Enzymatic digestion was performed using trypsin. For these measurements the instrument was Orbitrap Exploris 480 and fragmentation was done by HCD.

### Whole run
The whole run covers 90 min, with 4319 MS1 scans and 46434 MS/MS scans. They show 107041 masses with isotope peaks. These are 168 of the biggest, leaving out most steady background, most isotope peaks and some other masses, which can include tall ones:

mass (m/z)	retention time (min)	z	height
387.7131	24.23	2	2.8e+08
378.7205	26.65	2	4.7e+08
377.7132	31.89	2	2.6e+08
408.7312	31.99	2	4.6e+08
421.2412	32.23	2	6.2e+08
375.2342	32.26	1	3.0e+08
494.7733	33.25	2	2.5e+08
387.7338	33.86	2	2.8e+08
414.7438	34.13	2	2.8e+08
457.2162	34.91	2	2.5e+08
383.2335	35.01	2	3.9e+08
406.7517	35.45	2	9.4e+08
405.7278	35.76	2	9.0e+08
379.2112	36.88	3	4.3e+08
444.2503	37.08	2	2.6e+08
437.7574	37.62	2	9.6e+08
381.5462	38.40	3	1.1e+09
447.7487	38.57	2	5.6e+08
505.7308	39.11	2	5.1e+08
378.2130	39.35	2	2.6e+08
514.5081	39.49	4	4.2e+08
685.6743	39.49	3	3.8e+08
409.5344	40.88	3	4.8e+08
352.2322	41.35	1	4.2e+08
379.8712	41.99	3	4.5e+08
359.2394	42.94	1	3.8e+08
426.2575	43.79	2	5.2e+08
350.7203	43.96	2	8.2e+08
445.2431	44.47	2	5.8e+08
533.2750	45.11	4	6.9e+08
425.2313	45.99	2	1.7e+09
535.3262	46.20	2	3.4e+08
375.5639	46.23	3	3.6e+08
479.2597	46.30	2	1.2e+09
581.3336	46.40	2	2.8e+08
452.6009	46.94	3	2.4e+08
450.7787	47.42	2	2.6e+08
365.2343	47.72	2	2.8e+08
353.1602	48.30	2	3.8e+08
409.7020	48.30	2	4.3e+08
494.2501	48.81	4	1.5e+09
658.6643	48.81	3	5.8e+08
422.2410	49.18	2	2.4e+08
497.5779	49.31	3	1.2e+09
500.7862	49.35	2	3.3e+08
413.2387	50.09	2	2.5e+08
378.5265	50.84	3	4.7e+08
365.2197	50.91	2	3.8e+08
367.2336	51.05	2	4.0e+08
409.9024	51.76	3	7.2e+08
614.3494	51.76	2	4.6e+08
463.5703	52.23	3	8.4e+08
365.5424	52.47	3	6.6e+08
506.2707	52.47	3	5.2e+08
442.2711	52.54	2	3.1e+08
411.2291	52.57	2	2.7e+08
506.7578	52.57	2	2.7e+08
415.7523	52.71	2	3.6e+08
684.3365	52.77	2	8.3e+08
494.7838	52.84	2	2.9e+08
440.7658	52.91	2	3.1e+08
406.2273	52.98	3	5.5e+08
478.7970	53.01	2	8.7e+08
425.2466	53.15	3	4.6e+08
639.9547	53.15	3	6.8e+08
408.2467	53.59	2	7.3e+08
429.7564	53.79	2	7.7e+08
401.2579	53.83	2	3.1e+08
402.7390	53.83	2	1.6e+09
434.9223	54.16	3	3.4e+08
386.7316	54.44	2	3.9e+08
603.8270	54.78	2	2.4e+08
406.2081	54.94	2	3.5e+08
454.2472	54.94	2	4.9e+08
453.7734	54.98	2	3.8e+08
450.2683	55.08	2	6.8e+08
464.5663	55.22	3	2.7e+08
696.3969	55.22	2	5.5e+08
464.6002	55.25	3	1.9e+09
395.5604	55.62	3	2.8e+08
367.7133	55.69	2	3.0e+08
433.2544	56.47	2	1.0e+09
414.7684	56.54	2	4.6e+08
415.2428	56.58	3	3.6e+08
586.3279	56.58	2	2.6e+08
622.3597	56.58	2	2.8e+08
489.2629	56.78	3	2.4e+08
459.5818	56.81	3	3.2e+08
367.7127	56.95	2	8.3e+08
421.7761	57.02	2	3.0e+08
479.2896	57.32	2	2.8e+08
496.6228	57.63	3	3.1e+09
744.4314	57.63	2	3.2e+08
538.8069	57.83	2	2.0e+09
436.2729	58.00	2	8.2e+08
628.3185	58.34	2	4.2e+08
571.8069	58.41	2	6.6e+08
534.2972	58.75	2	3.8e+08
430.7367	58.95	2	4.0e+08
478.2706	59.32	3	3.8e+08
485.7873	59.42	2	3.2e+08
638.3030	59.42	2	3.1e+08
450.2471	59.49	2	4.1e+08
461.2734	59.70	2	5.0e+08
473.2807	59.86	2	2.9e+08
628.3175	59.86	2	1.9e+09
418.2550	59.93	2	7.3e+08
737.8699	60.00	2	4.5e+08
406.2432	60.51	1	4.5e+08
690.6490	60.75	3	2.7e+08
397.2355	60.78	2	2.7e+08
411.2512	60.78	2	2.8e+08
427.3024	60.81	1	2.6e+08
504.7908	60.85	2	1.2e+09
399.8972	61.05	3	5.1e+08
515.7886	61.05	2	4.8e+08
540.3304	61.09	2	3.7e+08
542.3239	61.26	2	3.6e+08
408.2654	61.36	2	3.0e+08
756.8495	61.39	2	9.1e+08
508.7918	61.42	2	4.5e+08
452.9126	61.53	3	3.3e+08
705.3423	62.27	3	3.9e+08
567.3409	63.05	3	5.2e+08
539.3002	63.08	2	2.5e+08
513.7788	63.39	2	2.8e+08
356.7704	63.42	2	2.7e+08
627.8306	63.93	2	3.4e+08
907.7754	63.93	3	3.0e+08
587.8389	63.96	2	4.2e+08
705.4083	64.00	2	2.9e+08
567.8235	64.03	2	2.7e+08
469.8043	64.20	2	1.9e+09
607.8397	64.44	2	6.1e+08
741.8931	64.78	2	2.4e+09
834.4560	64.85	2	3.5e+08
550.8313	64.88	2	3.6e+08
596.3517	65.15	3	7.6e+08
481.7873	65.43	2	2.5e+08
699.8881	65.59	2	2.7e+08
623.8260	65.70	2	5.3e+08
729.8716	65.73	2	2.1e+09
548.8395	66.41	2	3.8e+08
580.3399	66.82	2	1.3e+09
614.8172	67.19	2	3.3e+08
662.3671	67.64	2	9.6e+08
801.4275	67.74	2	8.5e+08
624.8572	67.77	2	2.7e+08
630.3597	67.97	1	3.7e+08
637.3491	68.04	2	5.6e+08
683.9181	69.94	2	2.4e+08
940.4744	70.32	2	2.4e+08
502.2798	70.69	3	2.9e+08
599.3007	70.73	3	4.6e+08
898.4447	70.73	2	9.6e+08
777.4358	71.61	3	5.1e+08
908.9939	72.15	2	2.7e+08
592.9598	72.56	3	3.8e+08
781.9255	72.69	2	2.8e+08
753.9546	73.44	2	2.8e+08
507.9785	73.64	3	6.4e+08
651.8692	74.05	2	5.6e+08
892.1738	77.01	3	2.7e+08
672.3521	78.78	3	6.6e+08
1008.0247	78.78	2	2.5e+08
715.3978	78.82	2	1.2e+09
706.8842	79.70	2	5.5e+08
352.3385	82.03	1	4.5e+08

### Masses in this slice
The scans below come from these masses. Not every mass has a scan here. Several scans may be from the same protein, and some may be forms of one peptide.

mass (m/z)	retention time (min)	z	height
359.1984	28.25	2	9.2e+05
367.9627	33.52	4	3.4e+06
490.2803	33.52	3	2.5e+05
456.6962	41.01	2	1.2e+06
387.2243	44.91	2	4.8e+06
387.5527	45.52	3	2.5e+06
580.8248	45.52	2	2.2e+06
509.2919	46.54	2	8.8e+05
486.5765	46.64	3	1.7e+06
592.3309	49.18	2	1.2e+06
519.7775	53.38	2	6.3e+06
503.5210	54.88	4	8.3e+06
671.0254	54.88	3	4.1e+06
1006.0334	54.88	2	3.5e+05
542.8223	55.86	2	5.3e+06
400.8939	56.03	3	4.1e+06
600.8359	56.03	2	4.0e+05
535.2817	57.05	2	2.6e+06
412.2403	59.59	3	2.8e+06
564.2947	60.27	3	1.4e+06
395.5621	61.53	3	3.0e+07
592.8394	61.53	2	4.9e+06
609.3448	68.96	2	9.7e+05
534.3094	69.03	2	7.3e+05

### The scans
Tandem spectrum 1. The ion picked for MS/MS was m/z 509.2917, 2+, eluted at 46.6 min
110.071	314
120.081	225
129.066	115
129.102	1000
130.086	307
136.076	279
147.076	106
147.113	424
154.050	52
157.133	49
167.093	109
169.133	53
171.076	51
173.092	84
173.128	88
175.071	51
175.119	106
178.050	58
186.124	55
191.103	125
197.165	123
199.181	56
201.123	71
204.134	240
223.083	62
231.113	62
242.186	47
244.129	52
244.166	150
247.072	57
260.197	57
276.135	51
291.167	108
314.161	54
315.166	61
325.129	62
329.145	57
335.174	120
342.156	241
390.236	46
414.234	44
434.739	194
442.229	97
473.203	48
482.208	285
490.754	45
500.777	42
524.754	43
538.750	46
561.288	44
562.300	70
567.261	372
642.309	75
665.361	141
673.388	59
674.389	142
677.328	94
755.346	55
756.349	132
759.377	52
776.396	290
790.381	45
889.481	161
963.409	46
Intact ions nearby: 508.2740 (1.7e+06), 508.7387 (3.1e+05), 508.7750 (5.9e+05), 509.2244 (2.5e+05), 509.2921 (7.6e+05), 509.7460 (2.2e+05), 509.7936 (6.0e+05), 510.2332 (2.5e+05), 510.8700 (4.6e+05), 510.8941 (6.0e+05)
Best hit: KIVDNLMGK
How sure: 0.99
What each peak is: 129.102 -> y1-H2O; 130.086 -> y1-NH3; 147.113 -> y1; 186.124 -> y2-H2O; 204.134 -> y2; 242.186 -> b2; 329.145 -> VDN internal; 335.174 -> y3; 442.229 -> IVDN internal; 500.777 -> p-NH3++; 562.300 -> y5; 677.328 -> y6; 759.377 -> y7-NH3; 776.396 -> y7; 889.481 -> y8

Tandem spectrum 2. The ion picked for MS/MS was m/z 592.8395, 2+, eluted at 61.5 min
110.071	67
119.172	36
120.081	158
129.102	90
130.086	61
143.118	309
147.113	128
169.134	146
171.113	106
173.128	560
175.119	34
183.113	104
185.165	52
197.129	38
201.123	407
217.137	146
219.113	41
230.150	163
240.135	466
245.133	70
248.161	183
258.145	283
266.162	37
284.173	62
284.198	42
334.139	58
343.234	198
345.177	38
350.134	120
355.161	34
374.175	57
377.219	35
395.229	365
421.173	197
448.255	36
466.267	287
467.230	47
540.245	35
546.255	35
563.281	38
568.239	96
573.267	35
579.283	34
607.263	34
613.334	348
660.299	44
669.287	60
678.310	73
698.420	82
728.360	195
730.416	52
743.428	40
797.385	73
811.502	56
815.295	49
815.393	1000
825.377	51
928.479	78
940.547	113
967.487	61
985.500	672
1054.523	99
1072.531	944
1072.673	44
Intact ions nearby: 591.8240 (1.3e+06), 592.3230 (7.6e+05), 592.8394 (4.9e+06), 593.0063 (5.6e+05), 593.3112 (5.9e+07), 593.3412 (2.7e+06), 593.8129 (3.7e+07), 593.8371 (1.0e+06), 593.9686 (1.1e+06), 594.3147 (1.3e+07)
Best hit: LMEITSLLHK
How sure: 0.90
What each peak is: 110.071 -> H immonium; 129.102 -> y1-H2O; 130.086 -> y1-NH3; 147.113 -> y1; 217.137 -> a2; 245.133 -> b2; 266.162 -> y2-H2O; 284.173 -> y2; 374.175 -> b3; 698.420 -> y6; 811.502 -> y7; 940.547 -> y8
Likely interfering peptide: ISGISDFAFTK/2 at m/z 593.31, with 201.123 -> b2; 248.161 -> y2; 258.145 -> b3; 395.229 -> y3; 466.267 -> y4; 613.334 -> y5; 728.360 -> y6; 815.393 -> y7; 928.479 -> y8; 985.500 -> y9; 1072.531 -> y10

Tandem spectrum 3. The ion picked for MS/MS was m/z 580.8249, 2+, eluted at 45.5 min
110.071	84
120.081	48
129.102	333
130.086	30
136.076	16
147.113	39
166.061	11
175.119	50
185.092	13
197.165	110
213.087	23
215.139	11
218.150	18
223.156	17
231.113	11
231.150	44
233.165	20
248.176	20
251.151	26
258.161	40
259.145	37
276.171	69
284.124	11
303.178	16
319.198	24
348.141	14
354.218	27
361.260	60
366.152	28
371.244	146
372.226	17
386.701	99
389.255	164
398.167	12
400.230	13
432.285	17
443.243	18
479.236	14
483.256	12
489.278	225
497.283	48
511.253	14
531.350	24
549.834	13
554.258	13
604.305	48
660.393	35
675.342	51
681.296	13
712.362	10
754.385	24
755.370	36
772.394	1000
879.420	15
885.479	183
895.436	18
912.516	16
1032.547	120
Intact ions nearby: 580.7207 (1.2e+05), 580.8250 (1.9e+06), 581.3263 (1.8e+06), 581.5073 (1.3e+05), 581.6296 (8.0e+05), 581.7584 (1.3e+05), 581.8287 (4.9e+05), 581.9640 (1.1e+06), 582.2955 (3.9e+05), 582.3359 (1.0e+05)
Best hit: KFIPADGGISR
How sure: 0.99
What each peak is: 120.081 -> F immonium; 175.119 -> y1; 248.176 -> a2; 258.161 -> b2-H2O; 259.145 -> b2-NH3; 276.171 -> b2; 284.124 -> PAD internal; 361.260 -> a3; 371.244 -> b3-H2O; 372.226 -> b3-NH3; 386.701 -> y8++; 389.255 -> b3; 398.167 -> PADGG internal; 443.243 -> y9++; 489.278 -> y5; 511.253 -> PADGGI internal; 604.305 -> y6; 675.342 -> y7; 712.362 -> b7-NH3; 754.385 -> y8-H2O; 755.370 -> y8-NH3; 772.394 -> y8; 885.479 -> y9; 1032.547 -> y10

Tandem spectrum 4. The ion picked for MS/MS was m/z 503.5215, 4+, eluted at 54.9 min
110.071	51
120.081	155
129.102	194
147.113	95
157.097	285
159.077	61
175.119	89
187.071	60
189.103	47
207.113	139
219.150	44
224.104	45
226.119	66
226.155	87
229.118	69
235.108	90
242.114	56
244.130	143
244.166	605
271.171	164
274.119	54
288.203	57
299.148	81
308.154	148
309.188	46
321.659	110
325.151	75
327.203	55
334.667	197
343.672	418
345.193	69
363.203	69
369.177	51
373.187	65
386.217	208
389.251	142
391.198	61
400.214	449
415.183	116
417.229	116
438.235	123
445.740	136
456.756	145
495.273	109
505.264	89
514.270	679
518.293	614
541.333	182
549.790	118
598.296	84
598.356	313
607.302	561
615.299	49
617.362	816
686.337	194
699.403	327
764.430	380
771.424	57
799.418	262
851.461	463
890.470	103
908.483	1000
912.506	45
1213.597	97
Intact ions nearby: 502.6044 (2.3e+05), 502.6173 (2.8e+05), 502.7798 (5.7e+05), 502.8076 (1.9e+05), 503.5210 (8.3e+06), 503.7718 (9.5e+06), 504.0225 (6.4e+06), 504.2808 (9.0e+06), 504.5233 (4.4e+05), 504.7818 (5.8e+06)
Best hit: RGYHTAILDADVTGPSIPK
How sure: 0.99
What each peak is: 110.071 -> H immonium; 129.102 -> y1-H2O; 147.113 -> y1; 159.077 -> TG internal; 187.071 -> DA internal; 189.103 -> b3++; 224.104 -> GPS-H2O internal; 226.155 -> y2-H2O; 229.118 -> LD internal; 242.114 -> GPS internal; 244.166 -> y2; 271.171 -> y5++; 299.148 -> b5-H2O++; 308.154 -> b5++; 334.667 -> b6-H2O++; 343.672 -> b6++; 400.214 -> b7++; 415.183 -> LDAD internal; 456.756 -> b8++; 505.264 -> b9-H2O++; 514.270 -> b9++; 541.333 -> y5; 549.790 -> b10++; 598.296 -> b11-H2O++; 598.356 -> y6; 607.302 -> b11++; 615.299 -> b5; 686.337 -> b6; 699.403 -> y7; 771.424 -> a7; 799.418 -> b7; 890.470 -> y17-H2O++; 912.506 -> b8; 1213.597 -> b11
Likely interfering peptide: VGSFVETLR/2 at m/z 504.28, with 157.097 -> b2; 175.119 -> y1; 244.130 -> b3; 288.203 -> y2; 389.251 -> y3; 391.198 -> b4; 518.293 -> y4; 617.362 -> y5; 764.430 -> y6; 851.461 -> y7; 908.483 -> y8

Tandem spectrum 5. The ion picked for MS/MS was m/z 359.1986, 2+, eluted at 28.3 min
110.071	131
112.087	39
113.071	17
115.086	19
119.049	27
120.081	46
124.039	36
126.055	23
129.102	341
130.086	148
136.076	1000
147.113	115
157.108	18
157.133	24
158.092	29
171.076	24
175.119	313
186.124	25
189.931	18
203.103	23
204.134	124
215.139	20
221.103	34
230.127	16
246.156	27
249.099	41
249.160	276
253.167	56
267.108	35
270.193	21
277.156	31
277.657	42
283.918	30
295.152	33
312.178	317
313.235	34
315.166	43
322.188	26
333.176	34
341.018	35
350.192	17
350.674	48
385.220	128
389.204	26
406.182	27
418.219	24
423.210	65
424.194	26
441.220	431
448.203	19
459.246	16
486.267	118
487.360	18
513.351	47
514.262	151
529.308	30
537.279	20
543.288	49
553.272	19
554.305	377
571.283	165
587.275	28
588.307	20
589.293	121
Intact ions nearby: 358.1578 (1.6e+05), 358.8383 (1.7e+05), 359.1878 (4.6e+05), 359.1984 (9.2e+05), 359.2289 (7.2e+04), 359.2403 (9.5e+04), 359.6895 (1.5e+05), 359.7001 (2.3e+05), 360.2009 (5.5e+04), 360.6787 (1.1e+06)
Best hit: KAGQEGK
How sure: 0.90
Source protein: Relaxase/mobilization nuclease domain-containing protein (GQ588_02220, A0A857DE74)
What each peak is: 129.102 -> y1-H2O; 130.086 -> y1-NH3; 147.113 -> y1; 186.124 -> y2-H2O; 204.134 -> y2; 295.152 -> y6++; 315.166 -> y3-H2O; 333.176 -> y3; 350.192 -> p-H2O++; 385.220 -> b4; 486.267 -> a5; 514.262 -> b5; 543.288 -> a6; 553.272 -> b6-H2O; 571.283 -> b6; 589.293 -> y6

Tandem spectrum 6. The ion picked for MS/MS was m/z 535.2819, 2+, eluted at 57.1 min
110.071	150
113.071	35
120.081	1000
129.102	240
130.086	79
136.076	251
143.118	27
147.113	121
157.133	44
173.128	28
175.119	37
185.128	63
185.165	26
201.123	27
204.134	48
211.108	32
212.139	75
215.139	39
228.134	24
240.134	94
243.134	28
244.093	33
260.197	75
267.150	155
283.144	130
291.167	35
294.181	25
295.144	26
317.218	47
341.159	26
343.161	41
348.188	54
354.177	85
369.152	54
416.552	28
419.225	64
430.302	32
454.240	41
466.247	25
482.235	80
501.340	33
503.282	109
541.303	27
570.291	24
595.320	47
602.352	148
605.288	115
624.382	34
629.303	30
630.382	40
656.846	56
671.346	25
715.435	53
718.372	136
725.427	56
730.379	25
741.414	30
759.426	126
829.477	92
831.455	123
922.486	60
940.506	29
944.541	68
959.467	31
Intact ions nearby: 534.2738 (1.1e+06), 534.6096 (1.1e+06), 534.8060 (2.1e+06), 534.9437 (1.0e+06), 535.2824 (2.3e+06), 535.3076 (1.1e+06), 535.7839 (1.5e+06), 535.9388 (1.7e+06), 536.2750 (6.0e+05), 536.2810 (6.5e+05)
Best hit: FYEEALGLK
How sure: 0.99
What each peak is: 120.081 -> F immonium; 129.102 -> y1-H2O; 130.086 -> y1-NH3; 136.076 -> Y immonium; 147.113 -> y1; 157.133 -> AL-CO internal; 185.128 -> AL internal; 260.197 -> y2; 283.144 -> a2; 317.218 -> y3; 430.302 -> y4; 501.340 -> y5; 630.382 -> y6; 741.414 -> y7-H2O; 759.426 -> y7; 922.486 -> y8

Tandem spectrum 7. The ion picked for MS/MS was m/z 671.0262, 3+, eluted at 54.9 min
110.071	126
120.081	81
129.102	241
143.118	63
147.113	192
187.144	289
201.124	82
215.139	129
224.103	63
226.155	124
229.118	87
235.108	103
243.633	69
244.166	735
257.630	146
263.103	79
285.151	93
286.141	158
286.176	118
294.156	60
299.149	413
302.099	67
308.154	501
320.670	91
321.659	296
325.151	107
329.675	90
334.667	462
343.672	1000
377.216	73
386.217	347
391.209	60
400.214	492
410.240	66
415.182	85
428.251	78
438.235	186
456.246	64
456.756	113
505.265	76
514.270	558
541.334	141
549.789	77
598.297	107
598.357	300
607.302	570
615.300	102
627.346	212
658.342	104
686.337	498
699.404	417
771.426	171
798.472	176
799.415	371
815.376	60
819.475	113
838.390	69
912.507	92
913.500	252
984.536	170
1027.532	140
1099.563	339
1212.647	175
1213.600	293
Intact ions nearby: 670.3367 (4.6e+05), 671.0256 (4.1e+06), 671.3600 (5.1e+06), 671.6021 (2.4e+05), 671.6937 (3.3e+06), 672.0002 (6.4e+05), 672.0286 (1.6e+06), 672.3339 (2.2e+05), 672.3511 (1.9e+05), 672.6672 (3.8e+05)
The same neutral mass as scan 4, in a different charge state and at about the same time. The peaks in common include scan 4's b10++, b11, b11++, y1, y2, y5, y6 and y7.
Best hit: RGYHTAILDADVTGPSIPK
How sure: 0.99
What each peak is: 110.071 -> H immonium; 129.102 -> y1-H2O; 147.113 -> y1; 201.124 -> VT internal; 226.155 -> y2-H2O; 229.118 -> LD internal; 244.166 -> y2; 257.630 -> b4++; 286.141 -> ADV internal; 286.176 -> TAI internal; 299.149 -> b5-H2O++; 302.099 -> DAD internal; 308.154 -> b5++; 334.667 -> b6-H2O++; 343.672 -> b6++; 391.209 -> b7-H2O++; 400.214 -> b7++; 415.182 -> LDAD internal; 456.756 -> b8++; 505.265 -> b9-H2O++; 514.270 -> b9++; 541.334 -> y5; 549.789 -> b10++; 598.297 -> b11-H2O++; 598.357 -> y6; 607.302 -> b11++; 615.300 -> b5; 658.342 -> a6; 686.337 -> b6; 699.404 -> y7; 771.426 -> a7; 798.472 -> y8; 799.415 -> b7; 912.507 -> b8; 913.500 -> y9; 984.536 -> y10; 1027.532 -> b9; 1099.563 -> y11; 1212.647 -> y12; 1213.600 -> b11

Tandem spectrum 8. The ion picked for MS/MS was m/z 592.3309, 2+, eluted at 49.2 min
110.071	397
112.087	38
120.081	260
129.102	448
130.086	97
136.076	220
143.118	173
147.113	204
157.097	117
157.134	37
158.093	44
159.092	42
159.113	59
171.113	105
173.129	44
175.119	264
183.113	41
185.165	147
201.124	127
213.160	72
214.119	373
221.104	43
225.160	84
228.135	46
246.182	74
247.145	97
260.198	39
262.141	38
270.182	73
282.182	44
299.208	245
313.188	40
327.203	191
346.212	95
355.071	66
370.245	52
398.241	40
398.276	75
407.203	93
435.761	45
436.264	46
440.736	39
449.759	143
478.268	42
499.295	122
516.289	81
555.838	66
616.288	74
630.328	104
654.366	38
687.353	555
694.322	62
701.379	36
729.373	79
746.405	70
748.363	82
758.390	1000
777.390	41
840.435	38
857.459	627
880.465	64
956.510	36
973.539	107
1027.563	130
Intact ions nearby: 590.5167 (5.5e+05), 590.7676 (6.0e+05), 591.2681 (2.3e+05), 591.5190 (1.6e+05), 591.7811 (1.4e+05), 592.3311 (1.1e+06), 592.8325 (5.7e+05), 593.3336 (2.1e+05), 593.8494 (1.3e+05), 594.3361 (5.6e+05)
Best hit: GVGLVAGNGGNIR
How sure: 0.99
What each peak is: 112.087 -> R-NH3 immonium; 129.102 -> a2; 143.118 -> GL-CO internal; 157.097 -> b2; 158.093 -> y1-NH3; 171.113 -> GL internal; 175.119 -> y1; 185.165 -> LV-CO internal; 213.160 -> LV internal; 214.119 -> b3; 228.135 -> NI internal; 270.182 -> VGL internal; 299.208 -> a4; 327.203 -> b4; 516.289 -> y5; 630.328 -> y6; 687.353 -> y7; 758.390 -> y8; 840.435 -> y9-NH3; 857.459 -> y9; 1027.563 -> y11

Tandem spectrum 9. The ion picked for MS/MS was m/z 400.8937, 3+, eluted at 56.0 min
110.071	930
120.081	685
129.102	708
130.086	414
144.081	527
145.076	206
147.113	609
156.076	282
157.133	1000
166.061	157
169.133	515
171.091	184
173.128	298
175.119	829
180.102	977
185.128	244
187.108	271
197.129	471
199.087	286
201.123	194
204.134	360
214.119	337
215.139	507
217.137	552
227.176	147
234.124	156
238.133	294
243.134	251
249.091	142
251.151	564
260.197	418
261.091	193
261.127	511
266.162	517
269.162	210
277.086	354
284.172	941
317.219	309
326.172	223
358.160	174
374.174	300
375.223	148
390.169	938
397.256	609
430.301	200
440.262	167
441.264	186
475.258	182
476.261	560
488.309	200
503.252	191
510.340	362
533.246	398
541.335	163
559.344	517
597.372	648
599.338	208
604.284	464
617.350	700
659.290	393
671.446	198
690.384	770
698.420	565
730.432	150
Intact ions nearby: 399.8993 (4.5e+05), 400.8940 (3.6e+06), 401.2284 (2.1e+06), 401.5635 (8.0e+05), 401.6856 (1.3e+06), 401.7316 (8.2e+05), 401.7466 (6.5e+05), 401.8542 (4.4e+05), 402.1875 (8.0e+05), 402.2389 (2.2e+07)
Against scan 2, this peptide measures about 15.99 Da heavier. The peaks in common include scan 2's y1, y2 and y6. Shifted by that mass: scan 2's b2 to 261.127, b3 to 390.169.
Best hit: LM(ox)EITSLLHK
How sure: 0.99
What each peak is: 110.071 -> H immonium; 129.102 -> y1-H2O; 130.086 -> y1-NH3; 147.113 -> y1; 197.129 -> b2-CH4SO; 261.127 -> b2; 266.162 -> y2-H2O; 284.172 -> y2; 326.172 -> b3-CH4SO; 390.169 -> b3; 397.256 -> y3; 475.258 -> a4; 503.252 -> b4; 510.340 -> y4; 597.372 -> y5; 698.420 -> y6

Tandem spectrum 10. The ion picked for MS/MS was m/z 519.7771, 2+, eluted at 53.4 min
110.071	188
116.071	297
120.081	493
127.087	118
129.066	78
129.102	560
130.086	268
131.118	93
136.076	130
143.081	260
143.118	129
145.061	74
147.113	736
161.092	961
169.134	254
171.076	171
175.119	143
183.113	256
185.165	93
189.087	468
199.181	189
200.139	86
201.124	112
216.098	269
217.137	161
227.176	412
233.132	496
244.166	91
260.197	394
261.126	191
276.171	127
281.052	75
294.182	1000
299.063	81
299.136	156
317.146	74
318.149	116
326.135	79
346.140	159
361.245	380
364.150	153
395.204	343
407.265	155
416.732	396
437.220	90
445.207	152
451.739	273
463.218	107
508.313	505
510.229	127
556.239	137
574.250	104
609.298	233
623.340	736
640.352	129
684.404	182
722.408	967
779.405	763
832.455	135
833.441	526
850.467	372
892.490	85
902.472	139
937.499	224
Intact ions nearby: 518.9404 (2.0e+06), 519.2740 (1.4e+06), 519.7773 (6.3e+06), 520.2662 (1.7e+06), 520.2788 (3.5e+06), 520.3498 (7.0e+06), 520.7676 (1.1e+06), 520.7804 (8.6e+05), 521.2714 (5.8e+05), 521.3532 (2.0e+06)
Best hit: TSQVDFTLK
How sure: 0.99
What each peak is: 120.081 -> F immonium; 129.102 -> y1-H2O; 130.086 -> y1-NH3; 147.113 -> y1; 161.092 -> a2; 171.076 -> b2-H2O; 189.087 -> b2; 216.098 -> SQ internal; 260.197 -> y2; 299.136 -> b3-H2O; 317.146 -> b3; 346.140 -> DFT-H2O internal; 361.245 -> y3; 364.150 -> DFT internal; 416.732 -> y7-H2O++; 463.218 -> VDFT internal; 508.313 -> y4; 623.340 -> y5; 722.408 -> y6; 832.455 -> y7-H2O; 833.441 -> y7-NH3; 850.467 -> y7; 937.499 -> y8
Likely interfering peptide: M(ox)IGIVDYGR/2 at m/z 520.27, with 175.119 -> y1; 261.126 -> b2; 318.149 -> b3; 395.204 -> y3; 510.229 -> y4; 609.298 -> y5; 779.405 -> y7; 892.490 -> y8

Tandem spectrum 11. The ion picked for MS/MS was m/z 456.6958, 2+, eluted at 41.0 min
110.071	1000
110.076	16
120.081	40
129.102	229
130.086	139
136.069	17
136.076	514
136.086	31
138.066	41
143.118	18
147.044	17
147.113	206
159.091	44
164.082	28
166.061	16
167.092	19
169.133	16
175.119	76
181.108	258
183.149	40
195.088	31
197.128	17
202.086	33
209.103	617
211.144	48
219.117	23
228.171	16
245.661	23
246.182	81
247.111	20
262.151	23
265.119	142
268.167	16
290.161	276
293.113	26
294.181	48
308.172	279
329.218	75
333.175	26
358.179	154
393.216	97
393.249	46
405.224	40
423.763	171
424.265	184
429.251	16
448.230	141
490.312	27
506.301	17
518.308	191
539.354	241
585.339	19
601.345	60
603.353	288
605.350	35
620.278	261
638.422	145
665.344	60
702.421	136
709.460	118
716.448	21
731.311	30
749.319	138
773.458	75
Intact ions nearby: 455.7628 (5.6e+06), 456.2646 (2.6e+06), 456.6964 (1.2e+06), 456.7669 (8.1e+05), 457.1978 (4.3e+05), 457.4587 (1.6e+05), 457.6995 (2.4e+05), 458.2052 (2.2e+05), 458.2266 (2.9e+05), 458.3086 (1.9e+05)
Best hit: YEGDWSR
How sure: 0.75
What each peak is: 136.076 -> Y immonium; 159.091 -> W immonium; 175.119 -> y1; 262.151 -> y2; 265.119 -> a2; 293.113 -> b2; 448.230 -> y3; 620.278 -> y5; 731.311 -> y6-H2O; 749.319 -> y6

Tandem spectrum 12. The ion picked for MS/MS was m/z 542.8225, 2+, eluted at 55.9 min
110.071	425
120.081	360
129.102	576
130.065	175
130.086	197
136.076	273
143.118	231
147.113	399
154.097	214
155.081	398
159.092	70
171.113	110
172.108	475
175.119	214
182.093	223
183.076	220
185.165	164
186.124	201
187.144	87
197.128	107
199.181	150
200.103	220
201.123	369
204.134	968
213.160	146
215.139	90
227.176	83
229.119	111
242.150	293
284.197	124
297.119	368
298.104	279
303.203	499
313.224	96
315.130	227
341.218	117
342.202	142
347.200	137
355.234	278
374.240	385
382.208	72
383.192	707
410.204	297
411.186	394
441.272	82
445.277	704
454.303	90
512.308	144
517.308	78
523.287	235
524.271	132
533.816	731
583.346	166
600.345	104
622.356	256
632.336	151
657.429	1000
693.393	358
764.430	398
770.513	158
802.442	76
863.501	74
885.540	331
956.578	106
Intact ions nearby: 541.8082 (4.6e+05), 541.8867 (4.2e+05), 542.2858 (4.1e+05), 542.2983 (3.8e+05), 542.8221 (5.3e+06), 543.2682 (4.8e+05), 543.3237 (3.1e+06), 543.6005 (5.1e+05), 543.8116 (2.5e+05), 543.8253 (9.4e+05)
Best hit: QADIIVAAVGK
How sure: 0.99
What each peak is: 129.102 -> y1-H2O; 130.086 -> y1-NH3; 143.118 -> VA-CO internal; 147.113 -> y1; 171.113 -> VA internal; 172.108 -> a2; 182.093 -> b2-H2O; 183.076 -> b2-NH3; 185.165 -> IV-CO internal; 186.124 -> y2-H2O; 199.181 -> II-CO internal; 200.103 -> b2; 201.123 -> DI-CO internal; 204.134 -> y2; 213.160 -> IV internal; 227.176 -> II internal; 229.119 -> DI internal; 242.150 -> VAA internal; 284.197 -> IVA internal; 297.119 -> b3-H2O; 298.104 -> b3-NH3; 303.203 -> y3; 315.130 -> b3; 341.218 -> VAAV internal; 342.202 -> DII internal; 355.234 -> IVAA internal; 374.240 -> y4; 410.204 -> b4-H2O; 411.186 -> b4-NH3; 441.272 -> DIIV internal; 445.277 -> y5; 523.287 -> b5-H2O; 524.271 -> b5-NH3; 533.816 -> p-H2O++; 622.356 -> b6-H2O; 657.429 -> y7; 693.393 -> b7-H2O; 764.430 -> b8-H2O; 770.513 -> y8; 863.501 -> b9-H2O; 885.540 -> y9; 956.578 -> y10

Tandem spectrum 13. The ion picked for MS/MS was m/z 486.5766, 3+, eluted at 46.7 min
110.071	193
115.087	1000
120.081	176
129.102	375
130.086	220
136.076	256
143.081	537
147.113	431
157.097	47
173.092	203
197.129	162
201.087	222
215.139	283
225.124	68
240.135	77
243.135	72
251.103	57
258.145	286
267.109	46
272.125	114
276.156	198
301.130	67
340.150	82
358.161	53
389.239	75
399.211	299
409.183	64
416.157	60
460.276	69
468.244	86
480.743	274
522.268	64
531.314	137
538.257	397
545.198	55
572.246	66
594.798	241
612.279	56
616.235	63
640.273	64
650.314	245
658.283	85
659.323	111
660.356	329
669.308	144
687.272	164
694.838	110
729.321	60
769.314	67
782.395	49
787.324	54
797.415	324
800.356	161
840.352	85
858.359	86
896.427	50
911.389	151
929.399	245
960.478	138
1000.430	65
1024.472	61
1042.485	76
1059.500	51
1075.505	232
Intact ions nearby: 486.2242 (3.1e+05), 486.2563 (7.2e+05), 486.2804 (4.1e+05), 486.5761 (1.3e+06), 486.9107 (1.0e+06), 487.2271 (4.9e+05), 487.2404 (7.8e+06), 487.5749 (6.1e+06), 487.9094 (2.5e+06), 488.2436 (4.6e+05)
Best hit: VGEIYNIGGHNER
How sure: 0.99
What each peak is: 110.071 -> H immonium; 129.102 -> a2; 136.076 -> Y immonium; 157.097 -> b2; 258.145 -> a3; 612.279 -> y5; 669.308 -> y6; 782.395 -> y7; 896.427 -> y8; 1042.485 -> y9-NH3; 1059.500 -> y9

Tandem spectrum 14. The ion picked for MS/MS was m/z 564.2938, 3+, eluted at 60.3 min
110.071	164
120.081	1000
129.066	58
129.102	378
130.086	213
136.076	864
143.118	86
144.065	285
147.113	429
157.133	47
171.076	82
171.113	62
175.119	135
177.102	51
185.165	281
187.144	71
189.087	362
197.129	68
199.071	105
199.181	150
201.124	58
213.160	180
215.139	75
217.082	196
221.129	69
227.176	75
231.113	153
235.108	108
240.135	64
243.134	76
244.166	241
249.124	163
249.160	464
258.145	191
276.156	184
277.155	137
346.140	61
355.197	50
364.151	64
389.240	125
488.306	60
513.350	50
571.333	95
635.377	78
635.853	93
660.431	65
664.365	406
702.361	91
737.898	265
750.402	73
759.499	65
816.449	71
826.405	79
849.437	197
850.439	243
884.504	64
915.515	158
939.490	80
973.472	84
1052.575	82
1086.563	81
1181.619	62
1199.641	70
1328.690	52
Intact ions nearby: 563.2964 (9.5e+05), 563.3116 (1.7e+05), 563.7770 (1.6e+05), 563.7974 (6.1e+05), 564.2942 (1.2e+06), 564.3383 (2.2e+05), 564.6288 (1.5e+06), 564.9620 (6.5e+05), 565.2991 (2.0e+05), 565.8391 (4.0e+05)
Best hit: DTFGESGRPLELLEK
How sure: 0.99
What each peak is: 120.081 -> F immonium; 129.102 -> y1-H2O; 130.086 -> y1-NH3; 147.113 -> y1; 189.087 -> a2; 199.071 -> b2-H2O; 217.082 -> b2; 258.145 -> y2-H2O; 276.156 -> y2; 346.140 -> b3-H2O; 364.151 -> b3; 389.240 -> y3; 571.333 -> y10++; 635.853 -> y11++; 664.365 -> y12++; 737.898 -> y13++

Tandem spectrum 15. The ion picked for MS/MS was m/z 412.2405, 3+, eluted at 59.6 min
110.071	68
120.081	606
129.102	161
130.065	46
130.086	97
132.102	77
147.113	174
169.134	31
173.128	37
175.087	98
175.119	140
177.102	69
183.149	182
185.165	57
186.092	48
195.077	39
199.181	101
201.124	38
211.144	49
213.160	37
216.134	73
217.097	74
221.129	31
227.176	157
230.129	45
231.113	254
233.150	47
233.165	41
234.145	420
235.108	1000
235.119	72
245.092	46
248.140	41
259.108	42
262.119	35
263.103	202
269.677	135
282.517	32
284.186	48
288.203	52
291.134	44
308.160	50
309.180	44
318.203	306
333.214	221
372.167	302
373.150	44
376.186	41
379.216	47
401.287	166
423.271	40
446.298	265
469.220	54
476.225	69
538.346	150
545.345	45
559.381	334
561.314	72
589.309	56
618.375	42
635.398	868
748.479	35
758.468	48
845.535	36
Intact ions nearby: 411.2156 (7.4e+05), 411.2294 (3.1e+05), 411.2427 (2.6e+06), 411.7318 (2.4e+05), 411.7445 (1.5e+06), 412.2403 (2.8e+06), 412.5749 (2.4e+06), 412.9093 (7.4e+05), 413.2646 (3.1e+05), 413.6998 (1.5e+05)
Best hit: QFNPLPHLIR
How sure: 0.99
What each peak is: 110.071 -> H immonium; 120.081 -> F immonium; 175.119 -> y1; 248.140 -> a2; 259.108 -> b2-NH3; 269.677 -> y4++; 282.517 -> y7+++; 288.203 -> y2; 318.203 -> y5++; 372.167 -> b3-H2O; 373.150 -> b3-NH3; 401.287 -> y3; 423.271 -> y7++; 469.220 -> b4-H2O; 538.346 -> y4; 618.375 -> y5-NH3; 635.398 -> y5; 748.479 -> y6; 845.535 -> y7

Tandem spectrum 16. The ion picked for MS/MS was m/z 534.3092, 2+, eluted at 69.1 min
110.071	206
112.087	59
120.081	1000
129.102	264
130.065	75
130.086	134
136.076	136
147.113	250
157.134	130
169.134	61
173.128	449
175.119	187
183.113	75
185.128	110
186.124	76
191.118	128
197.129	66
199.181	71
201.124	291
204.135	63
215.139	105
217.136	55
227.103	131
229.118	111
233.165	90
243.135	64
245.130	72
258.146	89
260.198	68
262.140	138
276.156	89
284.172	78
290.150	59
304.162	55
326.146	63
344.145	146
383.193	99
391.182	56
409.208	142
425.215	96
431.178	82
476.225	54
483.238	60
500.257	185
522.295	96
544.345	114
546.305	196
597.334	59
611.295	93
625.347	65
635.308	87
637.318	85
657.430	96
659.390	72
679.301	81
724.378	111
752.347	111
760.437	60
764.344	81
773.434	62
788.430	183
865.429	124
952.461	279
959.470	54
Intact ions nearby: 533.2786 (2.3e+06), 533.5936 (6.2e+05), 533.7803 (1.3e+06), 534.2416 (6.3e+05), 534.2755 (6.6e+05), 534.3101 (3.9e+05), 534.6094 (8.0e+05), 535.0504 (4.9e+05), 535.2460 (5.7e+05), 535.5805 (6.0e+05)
Against scan 12, this peptide measures about 17.03 Da lighter. Recurring here: that scan's y1, y2 and y7.
Best hit: (pyro)-QADIIVAAVGK
How sure: 0.90
What each peak is: 129.102 -> y1-H2O; 130.086 -> y1-NH3; 147.113 -> y1; 186.124 -> y2-H2O; 204.135 -> y2; 544.345 -> y6; 657.430 -> y7
Likely interfering peptide: ISLDDLFDK/2 at m/z 533.28, with 201.124 -> b2; 262.140 -> y2; 409.208 -> y3; 522.295 -> y4; 637.318 -> y5; 752.347 -> y6; 865.429 -> y7; 952.461 -> y8

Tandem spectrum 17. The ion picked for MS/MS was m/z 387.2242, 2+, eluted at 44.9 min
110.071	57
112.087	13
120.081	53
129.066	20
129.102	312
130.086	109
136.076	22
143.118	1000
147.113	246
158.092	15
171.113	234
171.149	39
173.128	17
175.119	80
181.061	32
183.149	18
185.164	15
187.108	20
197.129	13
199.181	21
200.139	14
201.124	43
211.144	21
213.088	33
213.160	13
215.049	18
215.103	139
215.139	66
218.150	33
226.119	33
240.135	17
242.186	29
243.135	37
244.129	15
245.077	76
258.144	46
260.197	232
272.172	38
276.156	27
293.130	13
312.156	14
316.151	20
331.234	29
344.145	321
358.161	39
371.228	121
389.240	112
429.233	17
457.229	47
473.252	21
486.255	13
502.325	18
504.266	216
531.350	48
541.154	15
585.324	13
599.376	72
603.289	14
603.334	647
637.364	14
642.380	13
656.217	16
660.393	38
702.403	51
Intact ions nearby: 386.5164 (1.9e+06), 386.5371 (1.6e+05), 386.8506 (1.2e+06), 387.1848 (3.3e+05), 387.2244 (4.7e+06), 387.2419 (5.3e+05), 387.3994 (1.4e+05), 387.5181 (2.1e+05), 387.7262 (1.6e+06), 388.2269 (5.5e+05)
Best hit: AVVDELK
How sure: 0.95
What each peak is: 129.102 -> y1-H2O; 130.086 -> y1-NH3; 143.118 -> a2; 147.113 -> y1; 171.113 -> b2; 187.108 -> VD-CO internal; 215.103 -> VD internal; 215.139 -> EL-CO internal; 242.186 -> a3; 243.135 -> EL internal; 245.077 -> DE internal; 260.197 -> y2; 344.145 -> VDE internal; 358.161 -> DEL internal; 371.228 -> y3-H2O; 389.240 -> y3; 457.229 -> VDEL internal; 486.255 -> y4-H2O; 504.266 -> y4; 585.324 -> y5-H2O; 603.334 -> y5; 702.403 -> y6

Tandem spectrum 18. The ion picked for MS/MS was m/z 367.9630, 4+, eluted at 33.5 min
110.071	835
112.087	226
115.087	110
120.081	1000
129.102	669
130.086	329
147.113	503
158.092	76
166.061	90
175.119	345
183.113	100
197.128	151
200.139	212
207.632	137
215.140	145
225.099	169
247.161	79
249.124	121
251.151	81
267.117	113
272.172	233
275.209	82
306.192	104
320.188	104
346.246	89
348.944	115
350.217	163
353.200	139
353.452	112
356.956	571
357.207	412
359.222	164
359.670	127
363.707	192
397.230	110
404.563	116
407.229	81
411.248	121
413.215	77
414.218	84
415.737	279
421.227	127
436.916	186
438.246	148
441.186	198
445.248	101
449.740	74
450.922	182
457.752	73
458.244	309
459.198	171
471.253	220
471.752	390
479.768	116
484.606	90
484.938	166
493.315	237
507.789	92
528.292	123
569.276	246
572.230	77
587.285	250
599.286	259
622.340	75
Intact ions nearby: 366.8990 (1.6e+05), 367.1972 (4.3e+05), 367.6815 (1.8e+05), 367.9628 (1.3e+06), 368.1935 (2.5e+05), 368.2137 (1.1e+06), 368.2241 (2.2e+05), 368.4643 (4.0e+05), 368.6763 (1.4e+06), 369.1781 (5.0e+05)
Best hit: TRRPQMATVRPR
How sure: 0.99
What each peak is: 112.087 -> R-NH3 immonium; 158.092 -> y1-NH3; 175.119 -> y1; 207.632 -> b3++; 272.172 -> y2; 320.188 -> b5++; 350.217 -> y6++; 363.707 -> p-NH3++++; 397.230 -> b3-NH3; 404.563 -> y10+++; 411.248 -> y3-NH3; 415.737 -> y7++; 421.227 -> b7++; 471.253 -> y8-NH3++; 471.752 -> b8++; 479.768 -> y8++; 528.292 -> y9++; 622.340 -> b5-NH3

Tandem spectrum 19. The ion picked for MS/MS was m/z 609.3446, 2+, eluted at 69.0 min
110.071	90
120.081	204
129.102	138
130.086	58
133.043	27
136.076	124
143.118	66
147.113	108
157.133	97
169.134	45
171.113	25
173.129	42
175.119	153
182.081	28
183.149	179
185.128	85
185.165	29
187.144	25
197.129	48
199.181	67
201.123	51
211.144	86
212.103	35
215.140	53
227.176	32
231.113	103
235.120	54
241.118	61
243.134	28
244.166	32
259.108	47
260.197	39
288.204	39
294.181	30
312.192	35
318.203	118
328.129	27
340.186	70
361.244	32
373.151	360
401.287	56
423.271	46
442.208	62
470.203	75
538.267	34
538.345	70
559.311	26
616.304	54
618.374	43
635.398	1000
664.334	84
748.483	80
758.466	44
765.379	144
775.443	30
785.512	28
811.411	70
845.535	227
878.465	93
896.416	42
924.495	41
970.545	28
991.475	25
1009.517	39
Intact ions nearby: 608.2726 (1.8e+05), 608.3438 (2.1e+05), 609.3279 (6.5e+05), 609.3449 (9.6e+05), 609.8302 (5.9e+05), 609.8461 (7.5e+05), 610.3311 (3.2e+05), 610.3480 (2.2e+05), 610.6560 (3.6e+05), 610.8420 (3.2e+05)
Relative to scan 15, the neutral mass is about 17.03 Da lighter. Recurring here: that scan's y2, y3, y4, y5, y5++, y6, y7 and y7++.
Best hit: (pyro)-QFNPLPHLIR
How sure: 0.99
What each peak is: 110.071 -> H immonium; 120.081 -> F immonium; 175.119 -> y1; 183.149 -> PL-CO internal; 199.181 -> LI-CO internal; 211.144 -> PL internal; 212.103 -> NP internal; 227.176 -> LI internal; 231.113 -> a2; 235.120 -> PH internal; 259.108 -> b2; 288.204 -> y2; 318.203 -> y5++; 373.151 -> b3; 401.287 -> y3; 423.271 -> y7++; 442.208 -> a4; 470.203 -> b4; 538.345 -> y4; 618.374 -> y5-NH3; 635.398 -> y5; 748.483 -> y6; 845.535 -> y7

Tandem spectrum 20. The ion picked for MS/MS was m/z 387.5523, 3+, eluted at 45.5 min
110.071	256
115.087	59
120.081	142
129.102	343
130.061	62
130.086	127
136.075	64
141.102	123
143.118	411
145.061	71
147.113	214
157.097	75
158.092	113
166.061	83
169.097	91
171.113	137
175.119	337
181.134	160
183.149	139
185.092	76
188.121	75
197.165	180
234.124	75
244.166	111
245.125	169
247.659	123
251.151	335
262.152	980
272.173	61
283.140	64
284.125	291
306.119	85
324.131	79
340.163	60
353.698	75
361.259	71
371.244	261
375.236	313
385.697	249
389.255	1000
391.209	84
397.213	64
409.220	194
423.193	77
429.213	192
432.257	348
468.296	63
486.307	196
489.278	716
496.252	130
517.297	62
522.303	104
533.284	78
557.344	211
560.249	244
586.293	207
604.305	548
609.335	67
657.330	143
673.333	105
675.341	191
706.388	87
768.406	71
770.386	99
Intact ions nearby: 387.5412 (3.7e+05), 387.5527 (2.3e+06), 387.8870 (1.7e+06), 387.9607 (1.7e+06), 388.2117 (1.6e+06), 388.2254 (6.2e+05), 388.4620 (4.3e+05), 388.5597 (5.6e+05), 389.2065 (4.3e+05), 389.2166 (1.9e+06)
The same neutral mass as scan 3, at another charge and at about the same time. Recurring here: that scan's b3, y1, y5, y6 and y7.
Best hit: KFIPADGGISR
How sure: 0.99
What each peak is: 120.081 -> F immonium; 141.102 -> PA-CO internal; 143.118 -> GI-CO internal; 158.092 -> y1-NH3; 169.097 -> PA internal; 171.113 -> GI internal; 175.119 -> y1; 188.121 -> y3++; 245.125 -> y2-NH3; 262.152 -> y2; 284.125 -> PAD internal; 361.259 -> a3; 371.244 -> b3-H2O; 375.236 -> y3; 389.255 -> b3; 432.257 -> y4; 468.296 -> b4-H2O; 486.307 -> b4; 489.278 -> y5; 557.344 -> b5; 586.293 -> y6-H2O; 604.305 -> y6; 657.330 -> y7-H2O; 675.341 -> y7; 768.406 -> b8-H2O
Likely interfering peptide: IHTGIAVSPIHM(ox)EK/4 at m/z 387.96, with 147.113 -> y1; 251.151 -> b2; 409.220 -> b4; 423.193 -> y3; 522.303 -> b5; 560.249 -> y4; 673.333 -> y5; 770.386 -> y6

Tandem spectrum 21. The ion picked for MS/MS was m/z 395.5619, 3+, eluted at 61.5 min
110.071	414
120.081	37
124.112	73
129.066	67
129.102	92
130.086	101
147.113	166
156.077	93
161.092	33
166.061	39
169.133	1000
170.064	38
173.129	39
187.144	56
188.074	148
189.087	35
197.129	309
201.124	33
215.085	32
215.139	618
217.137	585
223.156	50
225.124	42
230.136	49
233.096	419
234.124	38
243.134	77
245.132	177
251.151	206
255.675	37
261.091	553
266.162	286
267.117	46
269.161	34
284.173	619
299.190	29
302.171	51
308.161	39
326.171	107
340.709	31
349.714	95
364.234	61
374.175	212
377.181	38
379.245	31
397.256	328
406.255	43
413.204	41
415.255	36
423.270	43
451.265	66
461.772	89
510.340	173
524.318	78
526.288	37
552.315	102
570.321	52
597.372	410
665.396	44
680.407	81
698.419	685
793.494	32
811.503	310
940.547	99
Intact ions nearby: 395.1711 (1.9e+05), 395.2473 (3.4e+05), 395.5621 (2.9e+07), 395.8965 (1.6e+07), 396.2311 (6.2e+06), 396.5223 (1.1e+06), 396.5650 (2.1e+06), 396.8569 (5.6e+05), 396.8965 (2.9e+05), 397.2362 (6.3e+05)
Same neutral mass as scan 2, at another charge and at about the same time. The peaks in common include that scan's b2, b3, y1, y2, y6, y7 and y8.
Best hit: LMEITSLLHK
How sure: 0.99
What each peak is: 110.071 -> H immonium; 129.102 -> y1-H2O; 130.086 -> y1-NH3; 147.113 -> y1; 161.092 -> TS-CO internal; 173.129 -> SL-CO internal; 187.144 -> IT-CO internal; 189.087 -> TS internal; 197.129 -> IT-H2O internal; 201.124 -> SL internal; 215.139 -> IT internal; 217.137 -> a2; 223.156 -> LH-CO internal; 225.124 -> EI-H2O internal; 233.096 -> ME-CO internal; 243.134 -> EI internal; 245.132 -> b2; 251.151 -> LH internal; 255.675 -> y4++; 261.091 -> ME internal; 266.162 -> y2-H2O; 284.173 -> y2; 299.190 -> y5++; 302.171 -> ITS internal; 340.709 -> y6-H2O++; 349.714 -> y6++; 364.234 -> LLH internal; 374.175 -> b3; 379.245 -> y3-H2O; 397.256 -> y3; 406.255 -> y7++; 415.255 -> ITSL internal; 451.265 -> SLLH internal; 461.772 -> y8-H2O++; 510.340 -> y4; 597.372 -> y5; 680.407 -> y6-H2O; 698.419 -> y6; 793.494 -> y7-H2O; 811.503 -> y7; 940.547 -> y8

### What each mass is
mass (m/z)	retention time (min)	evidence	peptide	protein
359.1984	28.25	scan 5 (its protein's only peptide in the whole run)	KAGQEGK	Relaxase/mobilization nuclease domain-containing protein (A0A857DE74) (rests on one peptide)
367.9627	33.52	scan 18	TRRPQMATVRPR	-
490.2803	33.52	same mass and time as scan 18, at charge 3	TRRPQMATVRPR	-
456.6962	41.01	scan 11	YEGDWSR (uncertain)	-
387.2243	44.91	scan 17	AVVDELK	-
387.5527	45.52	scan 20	KFIPADGGISR	-
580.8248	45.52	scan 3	KFIPADGGISR	-
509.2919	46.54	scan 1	KIVDNLMGK	-
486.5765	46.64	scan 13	VGEIYNIGGHNER	-
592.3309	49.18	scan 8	GVGLVAGNGGNIR	-
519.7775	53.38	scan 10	TSQVDFTLK	-
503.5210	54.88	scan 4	RGYHTAILDADVTGPSIPK	-
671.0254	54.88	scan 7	RGYHTAILDADVTGPSIPK	-
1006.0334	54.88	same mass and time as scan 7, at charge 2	RGYHTAILDADVTGPSIPK	-
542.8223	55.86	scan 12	QADIIVAAVGK	-
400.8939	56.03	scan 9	LM(ox)EITSLLHK	-
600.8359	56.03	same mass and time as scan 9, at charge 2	LM(ox)EITSLLHK	-
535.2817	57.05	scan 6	FYEEALGLK	-
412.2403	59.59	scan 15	QFNPLPHLIR	-
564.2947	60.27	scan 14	DTFGESGRPLELLEK	-
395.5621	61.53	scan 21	LMEITSLLHK	-
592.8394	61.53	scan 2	LMEITSLLHK	-
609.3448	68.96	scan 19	(pyro)-QFNPLPHLIR	-
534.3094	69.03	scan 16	(pyro)-QADIIVAAVGK	-